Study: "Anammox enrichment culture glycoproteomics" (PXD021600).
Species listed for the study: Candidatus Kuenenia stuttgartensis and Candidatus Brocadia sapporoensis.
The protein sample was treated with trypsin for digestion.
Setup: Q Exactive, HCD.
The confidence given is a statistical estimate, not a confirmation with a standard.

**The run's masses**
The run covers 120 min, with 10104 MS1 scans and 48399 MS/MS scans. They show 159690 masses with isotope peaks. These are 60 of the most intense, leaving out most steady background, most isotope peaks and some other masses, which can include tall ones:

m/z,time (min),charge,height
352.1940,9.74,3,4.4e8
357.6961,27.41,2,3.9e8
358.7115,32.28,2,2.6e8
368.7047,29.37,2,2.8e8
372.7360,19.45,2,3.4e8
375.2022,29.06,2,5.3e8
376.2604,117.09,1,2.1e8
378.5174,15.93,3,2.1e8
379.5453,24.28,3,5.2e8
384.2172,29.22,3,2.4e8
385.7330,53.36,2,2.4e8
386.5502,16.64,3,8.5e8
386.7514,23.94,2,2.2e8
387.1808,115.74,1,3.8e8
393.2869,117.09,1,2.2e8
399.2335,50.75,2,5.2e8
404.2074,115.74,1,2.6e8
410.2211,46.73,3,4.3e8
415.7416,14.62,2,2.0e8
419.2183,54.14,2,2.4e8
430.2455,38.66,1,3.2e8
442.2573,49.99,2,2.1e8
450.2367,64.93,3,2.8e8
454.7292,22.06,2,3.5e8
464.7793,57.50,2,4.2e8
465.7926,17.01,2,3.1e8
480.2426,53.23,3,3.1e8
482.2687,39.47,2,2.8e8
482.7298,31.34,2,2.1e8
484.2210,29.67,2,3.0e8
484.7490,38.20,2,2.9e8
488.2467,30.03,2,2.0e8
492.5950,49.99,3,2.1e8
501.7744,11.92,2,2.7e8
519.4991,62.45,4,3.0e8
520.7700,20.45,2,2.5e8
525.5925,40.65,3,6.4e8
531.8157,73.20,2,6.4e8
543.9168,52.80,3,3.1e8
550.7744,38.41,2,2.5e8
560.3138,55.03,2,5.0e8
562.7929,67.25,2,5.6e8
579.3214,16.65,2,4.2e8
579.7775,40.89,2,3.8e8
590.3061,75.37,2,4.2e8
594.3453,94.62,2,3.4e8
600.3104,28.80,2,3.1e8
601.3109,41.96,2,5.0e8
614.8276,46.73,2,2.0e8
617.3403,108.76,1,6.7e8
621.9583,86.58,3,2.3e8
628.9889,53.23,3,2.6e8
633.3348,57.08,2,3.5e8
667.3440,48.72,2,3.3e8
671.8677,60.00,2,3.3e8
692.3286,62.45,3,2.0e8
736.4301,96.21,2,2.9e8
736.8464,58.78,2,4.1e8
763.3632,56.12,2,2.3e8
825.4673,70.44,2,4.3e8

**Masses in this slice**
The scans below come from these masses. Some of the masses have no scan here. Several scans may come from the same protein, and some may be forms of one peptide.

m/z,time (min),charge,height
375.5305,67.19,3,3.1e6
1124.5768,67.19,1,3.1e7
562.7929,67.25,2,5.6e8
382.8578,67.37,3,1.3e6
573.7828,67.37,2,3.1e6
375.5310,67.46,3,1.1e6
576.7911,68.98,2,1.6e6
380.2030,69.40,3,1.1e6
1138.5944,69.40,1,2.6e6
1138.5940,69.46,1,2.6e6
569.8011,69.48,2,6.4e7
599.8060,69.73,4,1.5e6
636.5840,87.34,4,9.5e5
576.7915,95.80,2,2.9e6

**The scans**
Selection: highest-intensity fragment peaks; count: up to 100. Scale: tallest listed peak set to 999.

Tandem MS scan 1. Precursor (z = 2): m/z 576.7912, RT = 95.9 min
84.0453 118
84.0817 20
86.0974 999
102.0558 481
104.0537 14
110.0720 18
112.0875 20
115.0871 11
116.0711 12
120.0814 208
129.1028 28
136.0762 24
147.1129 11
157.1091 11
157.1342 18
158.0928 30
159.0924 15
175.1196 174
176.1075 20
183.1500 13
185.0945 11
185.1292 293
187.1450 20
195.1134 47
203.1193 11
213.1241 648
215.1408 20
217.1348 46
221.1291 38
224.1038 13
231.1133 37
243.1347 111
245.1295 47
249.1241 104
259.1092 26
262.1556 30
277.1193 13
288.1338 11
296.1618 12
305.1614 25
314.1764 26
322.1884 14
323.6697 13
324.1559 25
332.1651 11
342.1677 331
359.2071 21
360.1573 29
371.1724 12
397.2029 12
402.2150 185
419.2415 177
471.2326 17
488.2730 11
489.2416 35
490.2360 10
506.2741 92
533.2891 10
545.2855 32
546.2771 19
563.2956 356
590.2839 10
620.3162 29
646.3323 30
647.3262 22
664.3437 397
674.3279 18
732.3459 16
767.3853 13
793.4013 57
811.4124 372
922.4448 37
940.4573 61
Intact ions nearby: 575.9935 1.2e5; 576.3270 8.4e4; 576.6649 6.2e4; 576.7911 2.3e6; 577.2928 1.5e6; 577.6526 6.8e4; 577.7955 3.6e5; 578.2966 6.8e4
Match: [+27.9949]-ALEFTGSPFR
Confidence: very likely
From: Hydrazine synthase subunit gamma (kuste2860, Q1Q0T3, Kuenenia stuttgartiensis)
Matched peaks: imm L/I 86.0974; b2 213.1241; imm E 102.0558; y6 664.3437; y7 811.4124; y5 563.2956; b3 342.1677; a2 185.1292; imm F 120.0814; y3-NH3 402.2150; y3 419.2415; y1 175.1196; imm E-H2O 84.0453; internal LE 243.1347; internal FT 249.1241; y4 506.2741; y8 940.4573; y7-H2O 793.4013; b2-H2O 195.1134; internal PF 245.1295; internal PF-CO 217.1348; internal FT-CO 221.1291; y8-H2O 922.4448; internal FT-H2O 231.1133; y5-H2O 545.2855; y1-NH3 158.0928; y6-H2O 646.3323; internal EF-H2O 259.1092; y2-NH3 305.1614; b3-H2O 324.1559; internal LE-CO 215.1408; imm R-NH3 112.0875; y2 322.1884; internal EF 277.1193; y6-H2O++ 323.6697; y7-H2O++ 397.2029; internal SP 185.0945; y1-H2O 157.1091; b5 590.2839

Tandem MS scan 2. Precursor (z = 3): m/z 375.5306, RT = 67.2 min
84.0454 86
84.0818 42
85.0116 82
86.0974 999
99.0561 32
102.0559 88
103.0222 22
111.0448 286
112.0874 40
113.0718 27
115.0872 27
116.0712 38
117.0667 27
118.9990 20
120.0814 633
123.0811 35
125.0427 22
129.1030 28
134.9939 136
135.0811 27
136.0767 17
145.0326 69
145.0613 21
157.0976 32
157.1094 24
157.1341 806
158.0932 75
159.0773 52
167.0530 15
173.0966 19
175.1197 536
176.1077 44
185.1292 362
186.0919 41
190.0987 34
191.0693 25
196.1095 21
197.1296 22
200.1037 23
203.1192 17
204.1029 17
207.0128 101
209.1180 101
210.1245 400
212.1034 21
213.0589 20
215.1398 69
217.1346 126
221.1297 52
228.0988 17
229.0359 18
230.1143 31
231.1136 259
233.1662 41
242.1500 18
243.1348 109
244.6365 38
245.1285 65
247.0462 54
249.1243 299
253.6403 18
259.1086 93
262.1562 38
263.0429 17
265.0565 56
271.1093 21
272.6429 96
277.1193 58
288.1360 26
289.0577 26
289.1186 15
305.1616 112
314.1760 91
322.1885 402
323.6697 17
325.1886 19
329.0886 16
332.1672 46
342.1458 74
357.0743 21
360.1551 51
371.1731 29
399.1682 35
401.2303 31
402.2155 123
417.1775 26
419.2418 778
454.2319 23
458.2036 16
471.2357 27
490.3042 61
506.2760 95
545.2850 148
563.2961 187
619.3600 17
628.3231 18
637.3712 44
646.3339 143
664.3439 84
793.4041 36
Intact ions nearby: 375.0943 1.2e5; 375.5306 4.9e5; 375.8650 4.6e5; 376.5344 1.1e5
Relative to scan 1, the neutral mass is about 28.00 Da lighter. Recurring here: that scan's y1, y2, y3, y4, y5 and y6. Moved by the same mass: scan 1's b2 to 185.1292, b3 to 314.1760.
Match: ALEFTGSPFR
Confidence: near certain
From: Hydrazine synthase subunit gamma (kuste2860, Q1Q0T3, Kuenenia stuttgartiensis)
Matched peaks: imm L/I 86.0974; a2 157.1341; y3 419.2418; imm F 120.0814; y1 175.1197; y2 322.1885; y3++ 210.1245; b2 185.1292; internal FT 249.1243; internal FT-H2O 231.1136; y5 563.2961; y5-H2O 545.2850; y6-H2O 646.3339; y3-NH3 402.2155; y2-NH3 305.1616; internal LE 243.1348; y4 506.2760; internal EF-H2O 259.1086; b3 314.1760; imm E 102.0559; imm E-H2O 84.0454; y6 664.3439; y1-NH3 158.0932; internal LE-CO 215.1398; y4-NH3++ 245.1285; internal EF 277.1193; internal TG 159.0773; internal FT-CO 221.1297; imm R-NH3 112.0874; y4-H2O++ 244.6365; y7-H2O 793.4041; y3-H2O 401.2303; internal GS-CO 117.0667; y1-H2O 157.1094; internal GS 145.0613; y4++ 253.6403; y6-H2O++ 323.6697

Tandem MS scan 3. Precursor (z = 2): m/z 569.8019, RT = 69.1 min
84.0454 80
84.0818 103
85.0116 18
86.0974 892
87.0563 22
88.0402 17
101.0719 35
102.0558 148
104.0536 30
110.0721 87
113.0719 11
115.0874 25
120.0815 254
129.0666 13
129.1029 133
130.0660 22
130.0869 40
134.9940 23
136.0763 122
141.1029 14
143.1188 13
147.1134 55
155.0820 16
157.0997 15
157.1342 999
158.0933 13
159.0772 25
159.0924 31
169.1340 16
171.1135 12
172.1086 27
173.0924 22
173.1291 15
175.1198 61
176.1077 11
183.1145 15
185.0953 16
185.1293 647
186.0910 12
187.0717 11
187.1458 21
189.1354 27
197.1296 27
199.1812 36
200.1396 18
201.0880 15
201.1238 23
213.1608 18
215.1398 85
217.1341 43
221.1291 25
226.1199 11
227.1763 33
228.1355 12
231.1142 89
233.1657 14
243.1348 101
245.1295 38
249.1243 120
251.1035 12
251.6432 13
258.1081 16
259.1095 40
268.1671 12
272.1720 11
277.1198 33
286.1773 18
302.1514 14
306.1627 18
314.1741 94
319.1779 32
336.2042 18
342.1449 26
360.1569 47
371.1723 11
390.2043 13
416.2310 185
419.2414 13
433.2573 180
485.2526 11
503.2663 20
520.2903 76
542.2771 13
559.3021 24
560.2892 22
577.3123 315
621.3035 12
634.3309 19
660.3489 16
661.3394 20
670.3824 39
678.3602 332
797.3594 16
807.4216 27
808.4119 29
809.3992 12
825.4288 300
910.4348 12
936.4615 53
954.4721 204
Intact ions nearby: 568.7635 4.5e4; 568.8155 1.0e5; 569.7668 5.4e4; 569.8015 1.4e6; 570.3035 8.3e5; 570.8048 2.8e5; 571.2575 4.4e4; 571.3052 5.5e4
Against scan 2, this peptide measures about 14.02 Da heavier. Recurring here: scan 2's b2 and b3. Shifted by that mass: scan 2's y1 to 189.1354, y2 to 336.2042, y3 to 433.2573, y4 to 520.2903, y5 to 577.3123.
Match: ALEFTGSPFR[+14.0157]
Confidence: very likely
From: Hydrazine synthase subunit gamma (kuste2860, Q1Q0T3, Kuenenia stuttgartiensis)
Matched peaks: a2 157.1342; imm L/I 86.0974; b2 185.1293; y6 678.3602; y5 577.3123; y7 825.4288; imm F 120.0815; y8 954.4721; y3-NH3 416.2310; y3 433.2573; imm E 102.0558; internal FT 249.1243; internal LE 243.1348; b3 314.1741; internal FT-H2O 231.1142; internal LE-CO 215.1398; imm E-H2O 84.0454; y4 520.2903; y8-H2O 936.4615; internal PF-CO 217.1341; internal EF-H2O 259.1095; internal PF 245.1295; internal EF 277.1198; y2-NH3 319.1779; y1 189.1354; y1-NH3 172.1086; y7-H2O 807.4216; internal TG 159.0772; internal FT-CO 221.1291; y5-H2O 559.3021; y5-NH3 560.2892; y4-NH3 503.2663; y6-NH3 661.3394; a3 286.1773; y2 336.2042; y6-H2O 660.3489; internal LEF 390.2043

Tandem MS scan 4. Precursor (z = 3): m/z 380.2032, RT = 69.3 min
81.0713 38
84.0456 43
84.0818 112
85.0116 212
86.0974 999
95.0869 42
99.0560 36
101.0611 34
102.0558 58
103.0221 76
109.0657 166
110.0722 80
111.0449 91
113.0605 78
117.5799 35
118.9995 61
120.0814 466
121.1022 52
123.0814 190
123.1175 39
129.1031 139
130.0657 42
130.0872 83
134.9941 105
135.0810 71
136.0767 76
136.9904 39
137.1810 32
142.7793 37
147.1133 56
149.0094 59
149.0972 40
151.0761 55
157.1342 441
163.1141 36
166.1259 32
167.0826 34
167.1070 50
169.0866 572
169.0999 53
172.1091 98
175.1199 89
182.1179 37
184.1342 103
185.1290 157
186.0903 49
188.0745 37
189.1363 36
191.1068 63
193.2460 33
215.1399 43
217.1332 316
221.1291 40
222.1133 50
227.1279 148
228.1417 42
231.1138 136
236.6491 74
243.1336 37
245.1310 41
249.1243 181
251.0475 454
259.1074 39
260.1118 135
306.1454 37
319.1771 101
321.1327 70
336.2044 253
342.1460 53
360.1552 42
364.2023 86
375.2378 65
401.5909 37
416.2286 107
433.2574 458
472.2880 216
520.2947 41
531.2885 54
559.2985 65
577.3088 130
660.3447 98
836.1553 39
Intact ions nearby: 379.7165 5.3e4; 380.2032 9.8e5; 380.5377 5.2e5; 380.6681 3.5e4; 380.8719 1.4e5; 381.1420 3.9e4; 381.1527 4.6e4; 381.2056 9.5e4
The same neutral mass as scan 3, at another charge and at about the same time. The peaks in common include scan 3's b2, y1, y2, y3, y4 and y5.
Match: ALEFTGSPFR[+14.0157]
Confidence: very likely
From: Hydrazine synthase subunit gamma (kuste2860, Q1Q0T3, Kuenenia stuttgartiensis)
Matched peaks: imm L/I 86.0974; imm F 120.0814; y3 433.2574; a2 157.1342; y3++ 217.1332; y2 336.2044; internal FT 249.1243; b2 185.1290; internal FT-H2O 231.1138; y5 577.3088; y3-NH3 416.2286; y2-NH3 319.1771; y6-H2O 660.3447; y1-NH3 172.1091; y5-H2O 559.2985; imm E 102.0558; imm E-H2O 84.0456; internal LE-CO 215.1399; internal PF 245.1310; y4 520.2947; internal FT-CO 221.1291; internal LE 243.1336; internal FTG 306.1454; y1 189.1363

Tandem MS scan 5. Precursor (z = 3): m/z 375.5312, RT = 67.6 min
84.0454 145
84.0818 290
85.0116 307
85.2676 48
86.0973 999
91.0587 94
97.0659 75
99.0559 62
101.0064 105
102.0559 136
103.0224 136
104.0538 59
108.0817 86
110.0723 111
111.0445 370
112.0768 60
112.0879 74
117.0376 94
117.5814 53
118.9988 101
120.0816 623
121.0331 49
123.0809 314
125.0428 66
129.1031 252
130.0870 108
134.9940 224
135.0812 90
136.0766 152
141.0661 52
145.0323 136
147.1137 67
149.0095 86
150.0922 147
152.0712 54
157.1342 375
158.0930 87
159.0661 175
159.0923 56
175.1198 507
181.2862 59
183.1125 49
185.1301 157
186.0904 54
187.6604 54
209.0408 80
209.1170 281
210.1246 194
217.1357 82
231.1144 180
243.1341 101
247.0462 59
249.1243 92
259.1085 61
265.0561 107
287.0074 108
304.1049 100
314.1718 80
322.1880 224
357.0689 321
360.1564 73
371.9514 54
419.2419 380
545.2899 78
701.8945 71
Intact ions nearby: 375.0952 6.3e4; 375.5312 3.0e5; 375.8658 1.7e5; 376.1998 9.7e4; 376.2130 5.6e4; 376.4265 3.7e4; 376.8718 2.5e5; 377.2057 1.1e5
The same precursor as scan 2 and at about the same time. Recurring here: that scan's b2, b3, y1, y2, y3 and y3++.
Match: ALEFTGSPFR
Confidence: very likely
From: Hydrazine synthase subunit gamma (kuste2860, Q1Q0T3, Kuenenia stuttgartiensis)
Matched peaks: imm L/I 86.0973; imm F 120.0816; y1 175.1198; y3 419.2419; a2 157.1342; y2 322.1880; y3++ 210.1246; b2 185.1301; imm E-H2O 84.0454; imm E 102.0559; y1-NH3 158.0930; b3 314.1718; y5-H2O 545.2899; imm R-NH3 112.0879

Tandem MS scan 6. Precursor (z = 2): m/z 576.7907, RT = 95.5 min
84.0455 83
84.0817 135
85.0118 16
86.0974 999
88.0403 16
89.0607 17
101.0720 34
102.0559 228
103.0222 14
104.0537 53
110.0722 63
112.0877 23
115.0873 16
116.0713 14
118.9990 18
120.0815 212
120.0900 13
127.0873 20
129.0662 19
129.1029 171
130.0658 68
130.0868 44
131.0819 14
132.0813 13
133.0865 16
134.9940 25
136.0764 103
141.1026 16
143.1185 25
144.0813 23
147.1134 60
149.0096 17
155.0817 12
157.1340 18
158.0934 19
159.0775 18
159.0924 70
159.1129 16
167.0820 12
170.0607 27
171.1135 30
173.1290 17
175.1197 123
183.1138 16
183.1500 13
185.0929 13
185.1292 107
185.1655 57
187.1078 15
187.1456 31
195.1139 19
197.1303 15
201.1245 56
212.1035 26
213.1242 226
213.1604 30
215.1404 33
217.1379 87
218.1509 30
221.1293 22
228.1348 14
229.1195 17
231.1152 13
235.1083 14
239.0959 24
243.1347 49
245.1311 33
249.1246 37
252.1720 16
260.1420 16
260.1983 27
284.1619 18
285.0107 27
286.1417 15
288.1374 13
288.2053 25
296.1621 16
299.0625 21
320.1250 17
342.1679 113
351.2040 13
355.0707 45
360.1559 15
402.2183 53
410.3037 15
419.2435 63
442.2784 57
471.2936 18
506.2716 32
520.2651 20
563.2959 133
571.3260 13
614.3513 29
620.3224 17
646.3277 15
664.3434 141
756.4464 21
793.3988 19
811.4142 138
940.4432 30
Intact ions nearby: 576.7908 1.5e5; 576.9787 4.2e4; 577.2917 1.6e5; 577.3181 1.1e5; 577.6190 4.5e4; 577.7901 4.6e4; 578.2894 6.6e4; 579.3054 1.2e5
The same precursor as scan 1 and at about the same time. Shared peaks include that scan's b2, b3, y1, y3, y4, y5, y6 and y7.
Match: [+27.9949]-ALEFTGSPFR
Confidence: very likely
From: Hydrazine synthase subunit gamma (kuste2860, Q1Q0T3, Kuenenia stuttgartiensis)
Matched peaks: imm L/I 86.0974; imm E 102.0559; b2 213.1242; imm F 120.0815; y6 664.3434; y7 811.4142; y5 563.2959; y1 175.1197; b3 342.1679; a2 185.1292; imm E-H2O 84.0455; y3 419.2435; y3-NH3 402.2183; internal LE 243.1347; internal FT 249.1246; internal PF 245.1311; internal LE-CO 215.1404; y4 506.2716; imm R-NH3 112.0877; internal FT-CO 221.1293; b2-H2O 195.1139; y7-H2O 793.3988; y1-NH3 158.0934; internal TG 159.0775; y6-H2O 646.3277; internal TG-CO 131.0819; internal SP 185.0929; internal FT-H2O 231.1152; internal SP-H2O 167.0820

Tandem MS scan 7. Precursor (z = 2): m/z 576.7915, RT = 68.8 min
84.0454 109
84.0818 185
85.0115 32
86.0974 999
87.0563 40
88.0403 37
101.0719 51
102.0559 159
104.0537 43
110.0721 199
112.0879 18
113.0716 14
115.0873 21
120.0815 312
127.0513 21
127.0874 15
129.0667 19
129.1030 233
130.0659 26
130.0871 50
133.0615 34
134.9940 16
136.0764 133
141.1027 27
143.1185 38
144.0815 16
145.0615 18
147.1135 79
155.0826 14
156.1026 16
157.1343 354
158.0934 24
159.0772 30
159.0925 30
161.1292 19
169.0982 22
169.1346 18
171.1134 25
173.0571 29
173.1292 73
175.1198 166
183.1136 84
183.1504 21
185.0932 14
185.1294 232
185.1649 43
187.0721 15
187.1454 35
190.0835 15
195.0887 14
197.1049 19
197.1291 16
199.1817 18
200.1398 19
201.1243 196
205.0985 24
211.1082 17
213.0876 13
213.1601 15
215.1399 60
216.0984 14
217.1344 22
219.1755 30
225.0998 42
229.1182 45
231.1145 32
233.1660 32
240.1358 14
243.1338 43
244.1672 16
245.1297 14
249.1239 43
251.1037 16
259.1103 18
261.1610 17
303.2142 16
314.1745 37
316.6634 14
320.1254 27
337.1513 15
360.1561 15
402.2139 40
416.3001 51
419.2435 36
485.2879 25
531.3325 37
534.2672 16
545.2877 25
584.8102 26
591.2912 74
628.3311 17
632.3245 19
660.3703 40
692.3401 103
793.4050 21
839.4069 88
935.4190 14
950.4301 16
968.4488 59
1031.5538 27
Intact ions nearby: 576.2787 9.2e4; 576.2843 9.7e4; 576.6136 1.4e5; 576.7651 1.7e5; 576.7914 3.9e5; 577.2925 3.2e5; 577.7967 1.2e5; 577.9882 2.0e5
Against scan 5, this peptide measures about 28.00 Da heavier. Recurring here: that scan's b2, b3, y1 and y3.
Match: ALEFTGS[+27.9949]PFR
Confidence: very likely
From: Hydrazine synthase subunit gamma (kuste2860, Q1Q0T3, Kuenenia stuttgartiensis)
Matched peaks: imm L/I 86.0974; a2 157.1343; imm F 120.0815; b2 185.1294; y1 175.1198; imm E 102.0559; imm E-H2O 84.0454; y6 692.3401; y7 839.4069; y5 591.2912; internal LE-CO 215.1399; y8 968.4488; internal LE 243.1338; internal FT 249.1239; y3-NH3 402.2139; b3 314.1745; y3 419.2435; internal FT-H2O 231.1145; internal TG 159.0772; internal GS[+27.9949] 173.0571; y1-NH3 158.0934; internal PF-CO 217.1344; imm R-NH3 112.0879; internal GS[+27.9949]-CO 145.0615; y8-H2O 950.4301; y4 534.2672; internal S[+27.9949]PF 360.1561; internal PF 245.1297; internal S[+27.9949]P-CO 185.0932; internal S[+27.9949]P 213.0876

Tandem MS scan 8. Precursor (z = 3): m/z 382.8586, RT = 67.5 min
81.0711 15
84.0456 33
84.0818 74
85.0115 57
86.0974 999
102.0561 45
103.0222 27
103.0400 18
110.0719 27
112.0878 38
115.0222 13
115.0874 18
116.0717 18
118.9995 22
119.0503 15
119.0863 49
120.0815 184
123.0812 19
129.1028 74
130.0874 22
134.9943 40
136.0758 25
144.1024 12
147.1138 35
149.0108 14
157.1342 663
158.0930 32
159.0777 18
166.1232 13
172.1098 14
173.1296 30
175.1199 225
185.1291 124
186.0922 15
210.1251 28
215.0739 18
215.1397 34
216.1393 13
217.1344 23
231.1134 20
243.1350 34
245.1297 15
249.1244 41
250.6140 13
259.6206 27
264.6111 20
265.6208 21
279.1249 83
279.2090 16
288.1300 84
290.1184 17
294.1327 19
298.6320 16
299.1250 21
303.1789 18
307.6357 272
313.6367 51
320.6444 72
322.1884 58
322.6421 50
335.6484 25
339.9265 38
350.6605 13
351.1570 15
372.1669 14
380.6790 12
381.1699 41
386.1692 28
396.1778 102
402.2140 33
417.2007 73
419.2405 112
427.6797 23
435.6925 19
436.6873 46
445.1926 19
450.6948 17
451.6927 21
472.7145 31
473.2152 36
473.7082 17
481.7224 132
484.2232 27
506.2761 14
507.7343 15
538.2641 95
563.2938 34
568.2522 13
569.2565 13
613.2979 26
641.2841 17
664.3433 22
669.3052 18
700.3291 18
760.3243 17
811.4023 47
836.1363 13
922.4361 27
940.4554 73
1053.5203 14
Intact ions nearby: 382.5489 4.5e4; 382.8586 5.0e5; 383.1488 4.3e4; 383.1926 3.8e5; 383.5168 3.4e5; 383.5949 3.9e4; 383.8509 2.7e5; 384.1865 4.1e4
Relative to scan 5, the neutral mass is about 21.98 Da heavier. The peaks in common include that scan's b2, y1, y2, y3 and y3++.
Match: ALEFTGSPFR, carrying a sodium ion in place of a proton (+21.982 Da) at an undetermined site
Confidence: very likely
From: Hydrazine synthase subunit gamma (kuste2860, Q1Q0T3, Kuenenia stuttgartiensis)
Matched peaks: imm L/I 86.0974; a2 157.1342; y1 175.1199; imm F 120.0815; y8++ 481.7224; b2 185.1291; y3 419.2405; y9++ 538.2641; y2 322.1884; y7 811.4023; internal FT 249.1244; imm R-NH3 112.0878; y8-NH3++ 473.2152; y5 563.2938; y3-NH3 402.2140; y1-NH3 158.0930; y8-H2O++ 472.7145; y3++ 210.1251; a6 613.2979; y6 664.3433; internal FT-H2O 231.1134; internal TG 159.0777; b6 641.2841; y4-NH3++ 245.1297; y4 506.2761

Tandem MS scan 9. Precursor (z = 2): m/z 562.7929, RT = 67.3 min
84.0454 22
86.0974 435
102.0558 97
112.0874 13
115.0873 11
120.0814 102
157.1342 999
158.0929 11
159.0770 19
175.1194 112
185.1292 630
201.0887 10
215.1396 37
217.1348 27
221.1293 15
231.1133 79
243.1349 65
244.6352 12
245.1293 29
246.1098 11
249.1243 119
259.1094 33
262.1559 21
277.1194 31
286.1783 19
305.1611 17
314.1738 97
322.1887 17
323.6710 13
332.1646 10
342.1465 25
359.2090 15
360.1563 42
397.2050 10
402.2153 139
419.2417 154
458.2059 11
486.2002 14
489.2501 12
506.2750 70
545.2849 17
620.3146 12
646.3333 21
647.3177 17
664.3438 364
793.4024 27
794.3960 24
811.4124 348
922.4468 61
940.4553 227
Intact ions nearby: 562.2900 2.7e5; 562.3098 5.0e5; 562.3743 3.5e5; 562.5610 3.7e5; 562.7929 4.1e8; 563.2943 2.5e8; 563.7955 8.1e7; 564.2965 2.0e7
The same neutral mass as scan 5, in a different charge state and at about the same time. Shared peaks include that scan's b2, b3, y1, y2 and y3.
Match: ALEFTGSPFR
Confidence: near certain
From: Hydrazine synthase subunit gamma (kuste2860, Q1Q0T3, Kuenenia stuttgartiensis)
Matched peaks: a2 157.1342; b2 185.1292; imm L/I 86.0974; y6 664.3438; y7 811.4124; y8 940.4553; y3 419.2417; y3-NH3 402.2153; internal FT 249.1243; y1 175.1194; imm F 120.0814; imm E 102.0558; b3 314.1738; internal FT-H2O 231.1133; y4 506.2750; internal LE 243.1349; y8-H2O 922.4468; internal LE-CO 215.1396; internal EF-H2O 259.1094; internal EF 277.1194; internal PF 245.1293; y7-H2O 793.4024; internal PF-CO 217.1348; imm E-H2O 84.0454; y6-H2O 646.3333; a3 286.1783; internal TG 159.0770; y6-NH3 647.3177; y5-H2O 545.2849; y2 322.1887; y2-NH3 305.1611; internal FT-CO 221.1293; imm R-NH3 112.0874; y6-H2O++ 323.6710; y4-NH3 489.2501; internal TGS 246.1098; y1-NH3 158.0929; internal SPF 332.1646; y7-H2O++ 397.2050

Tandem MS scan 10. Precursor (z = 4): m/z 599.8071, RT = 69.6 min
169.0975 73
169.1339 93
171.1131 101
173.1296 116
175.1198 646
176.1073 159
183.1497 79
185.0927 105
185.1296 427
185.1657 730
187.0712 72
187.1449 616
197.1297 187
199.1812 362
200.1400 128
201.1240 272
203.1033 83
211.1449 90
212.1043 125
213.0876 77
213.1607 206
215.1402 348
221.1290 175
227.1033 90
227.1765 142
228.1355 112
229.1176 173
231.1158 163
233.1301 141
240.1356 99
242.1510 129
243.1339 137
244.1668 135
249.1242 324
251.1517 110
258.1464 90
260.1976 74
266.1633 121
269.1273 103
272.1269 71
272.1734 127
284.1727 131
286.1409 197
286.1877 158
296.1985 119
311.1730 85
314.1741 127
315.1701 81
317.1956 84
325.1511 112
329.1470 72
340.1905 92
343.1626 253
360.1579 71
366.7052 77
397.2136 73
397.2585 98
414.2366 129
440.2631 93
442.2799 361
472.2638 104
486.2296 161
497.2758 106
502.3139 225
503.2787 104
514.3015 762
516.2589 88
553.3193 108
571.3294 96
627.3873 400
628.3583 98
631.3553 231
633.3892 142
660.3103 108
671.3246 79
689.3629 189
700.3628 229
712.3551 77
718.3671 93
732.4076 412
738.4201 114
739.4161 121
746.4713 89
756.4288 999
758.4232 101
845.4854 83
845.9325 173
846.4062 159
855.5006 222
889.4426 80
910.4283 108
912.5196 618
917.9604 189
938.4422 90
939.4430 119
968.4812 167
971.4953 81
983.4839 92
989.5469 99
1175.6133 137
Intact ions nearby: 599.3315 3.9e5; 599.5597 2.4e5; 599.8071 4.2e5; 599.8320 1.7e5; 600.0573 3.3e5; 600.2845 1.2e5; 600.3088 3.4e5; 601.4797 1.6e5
Against scan 5, the neutral mass is about 1271.63 Da heavier. Shared peaks include scan 5's b2, b3 and y1. Moved by the same mass, divided by the ion's charge: scan 5's y3++ to 845.9325 (y15++ here).
Match: ALEFTGSPFRN[+0.9840]ADGSLTEAQKR
Confidence: very likely
From: Hydrazine synthase subunit gamma (kuste2860, Q1Q0T3, Kuenenia stuttgartiensis)
Matched peaks: y1 175.1198; b2 185.1296; y6 732.4076; y5 631.3553; y4 502.3139; y17++ 917.9604; y15++ 845.9325; y18++ 968.4812; y2-NH3 286.1877; y11 1175.6133; y7-H2O++ 414.2366; b3 314.1741; b18-NH3++ 939.4430; y9 989.5469; b19++ 983.4839; y7 845.4854; y16++ 889.4426; y6++ 366.7052

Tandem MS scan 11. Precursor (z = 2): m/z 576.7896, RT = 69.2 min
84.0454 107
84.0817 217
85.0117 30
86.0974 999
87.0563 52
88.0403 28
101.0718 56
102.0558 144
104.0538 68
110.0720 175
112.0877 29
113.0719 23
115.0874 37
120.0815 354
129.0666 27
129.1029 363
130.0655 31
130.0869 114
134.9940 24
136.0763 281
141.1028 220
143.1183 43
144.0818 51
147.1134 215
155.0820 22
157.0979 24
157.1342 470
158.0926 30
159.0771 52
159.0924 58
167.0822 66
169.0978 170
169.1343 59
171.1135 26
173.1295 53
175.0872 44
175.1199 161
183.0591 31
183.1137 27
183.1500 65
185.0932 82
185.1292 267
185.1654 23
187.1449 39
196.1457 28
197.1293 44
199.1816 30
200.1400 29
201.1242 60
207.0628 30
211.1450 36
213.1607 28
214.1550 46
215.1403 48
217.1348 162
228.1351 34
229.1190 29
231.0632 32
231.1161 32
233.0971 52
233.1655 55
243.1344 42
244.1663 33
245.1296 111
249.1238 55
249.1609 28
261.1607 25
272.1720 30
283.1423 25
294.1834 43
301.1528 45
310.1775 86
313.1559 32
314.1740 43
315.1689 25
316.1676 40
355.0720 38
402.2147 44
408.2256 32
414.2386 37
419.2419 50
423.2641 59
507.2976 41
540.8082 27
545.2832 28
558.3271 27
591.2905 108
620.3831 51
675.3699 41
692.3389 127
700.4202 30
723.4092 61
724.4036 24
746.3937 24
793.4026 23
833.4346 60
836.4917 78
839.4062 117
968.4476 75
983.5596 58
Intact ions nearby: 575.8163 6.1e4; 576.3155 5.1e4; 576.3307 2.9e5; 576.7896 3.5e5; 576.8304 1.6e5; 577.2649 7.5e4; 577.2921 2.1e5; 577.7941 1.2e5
Same precursor as scan 7 and at about the same time. The peaks in common include that scan's b2, b3, y1, y3, y5, y6, y7 and y8.
Match: ALEFTGS[+27.9949]PFR
Confidence: very likely
From: Hydrazine synthase subunit gamma (kuste2860, Q1Q0T3, Kuenenia stuttgartiensis)
Matched peaks: imm L/I 86.0974; a2 157.1342; imm F 120.0815; b2 185.1292; y1 175.1199; imm E 102.0558; y6 692.3389; y7 839.4062; y5 591.2905; imm E-H2O 84.0454; y8 968.4476; y3 419.2419; y3-NH3 402.2147; b3 314.1740; y1-NH3 158.0926; imm R-NH3 112.0877

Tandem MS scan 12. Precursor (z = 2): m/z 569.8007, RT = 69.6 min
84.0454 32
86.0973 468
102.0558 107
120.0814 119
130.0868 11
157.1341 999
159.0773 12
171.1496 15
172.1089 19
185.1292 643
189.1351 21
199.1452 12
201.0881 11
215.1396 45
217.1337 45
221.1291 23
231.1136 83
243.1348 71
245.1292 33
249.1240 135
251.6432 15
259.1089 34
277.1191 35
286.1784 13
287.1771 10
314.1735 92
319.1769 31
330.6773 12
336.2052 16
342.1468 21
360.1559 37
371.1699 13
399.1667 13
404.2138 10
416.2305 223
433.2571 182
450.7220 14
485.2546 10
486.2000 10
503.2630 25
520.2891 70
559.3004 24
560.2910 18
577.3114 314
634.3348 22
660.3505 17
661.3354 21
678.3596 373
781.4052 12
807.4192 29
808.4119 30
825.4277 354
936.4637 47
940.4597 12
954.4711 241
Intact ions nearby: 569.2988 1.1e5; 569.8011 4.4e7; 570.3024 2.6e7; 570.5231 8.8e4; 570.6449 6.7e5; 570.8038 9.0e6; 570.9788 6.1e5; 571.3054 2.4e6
The same neutral mass as scan 4, at another charge and at about the same time. The peaks in common include scan 4's b2, y1, y2, y3, y4 and y5.
Match: ALEFTGSPFR[+14.0157]
Confidence: very likely
From: Hydrazine synthase subunit gamma (kuste2860, Q1Q0T3, Kuenenia stuttgartiensis)
Matched peaks: a2 157.1341; b2 185.1292; imm L/I 86.0973; y6 678.3596; y7 825.4277; y5 577.3114; y8 954.4711; y3-NH3 416.2305; y3 433.2571; internal FT 249.1240; imm F 120.0814; imm E 102.0558; b3 314.1735; internal FT-H2O 231.1136; internal LE 243.1348; y4 520.2891; y8-H2O 936.4637; internal LE-CO 215.1396; internal PF-CO 217.1337; internal EF 277.1191; internal EF-H2O 259.1089; internal PF 245.1292; imm E-H2O 84.0454; y2-NH3 319.1769; y7-H2O 807.4192; y4-NH3 503.2630; y5-H2O 559.3004; internal FT-CO 221.1291; y1 189.1351; y6-NH3 661.3354; y1-NH3 172.1089; y6-H2O 660.3505; y2 336.2052; a3 286.1784; internal TG 159.0773; y6-H2O++ 330.6773; y7-H2O++ 404.2138

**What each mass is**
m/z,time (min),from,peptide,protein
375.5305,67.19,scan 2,ALEFTGSPFR,kuste2860
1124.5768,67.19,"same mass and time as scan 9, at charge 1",ALEFTGSPFR,kuste2860
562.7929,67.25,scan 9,ALEFTGSPFR,kuste2860
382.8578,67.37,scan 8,ALEFTGSPFR + a sodium ion in place of a proton (+21.982 Da) (site open),kuste2860
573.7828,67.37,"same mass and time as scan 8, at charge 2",ALEFTGSPFR with a sodium ion in place of a proton (+21.982 Da) (unlocalised),kuste2860
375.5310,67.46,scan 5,ALEFTGSPFR,kuste2860
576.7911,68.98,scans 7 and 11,ALEFTGS[+27.9949]PFR,kuste2860
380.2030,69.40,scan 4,ALEFTGSPFR[+14.0157],kuste2860
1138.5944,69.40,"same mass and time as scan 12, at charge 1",ALEFTGSPFR[+14.0157],kuste2860
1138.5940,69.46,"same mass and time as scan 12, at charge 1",ALEFTGSPFR[+14.0157],kuste2860
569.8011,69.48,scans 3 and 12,ALEFTGSPFR[+14.0157],kuste2860
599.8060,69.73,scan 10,ALEFTGSPFRN[+0.9840]ADGSLTEAQKR,kuste2860
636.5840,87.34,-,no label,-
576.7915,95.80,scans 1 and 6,[+27.9949]-ALEFTGSPFR,kuste2860

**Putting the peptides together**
- Scans 1, 2, 3, 4, 5, 6, 7, 8, 9, 10, 11 and 12: 2 peptides of Hydrazine synthase subunit gamma (kuste2860, Q1Q0T3, Kuenenia stuttgartiensis). These scans cover residues 192-213 of its 353 residues.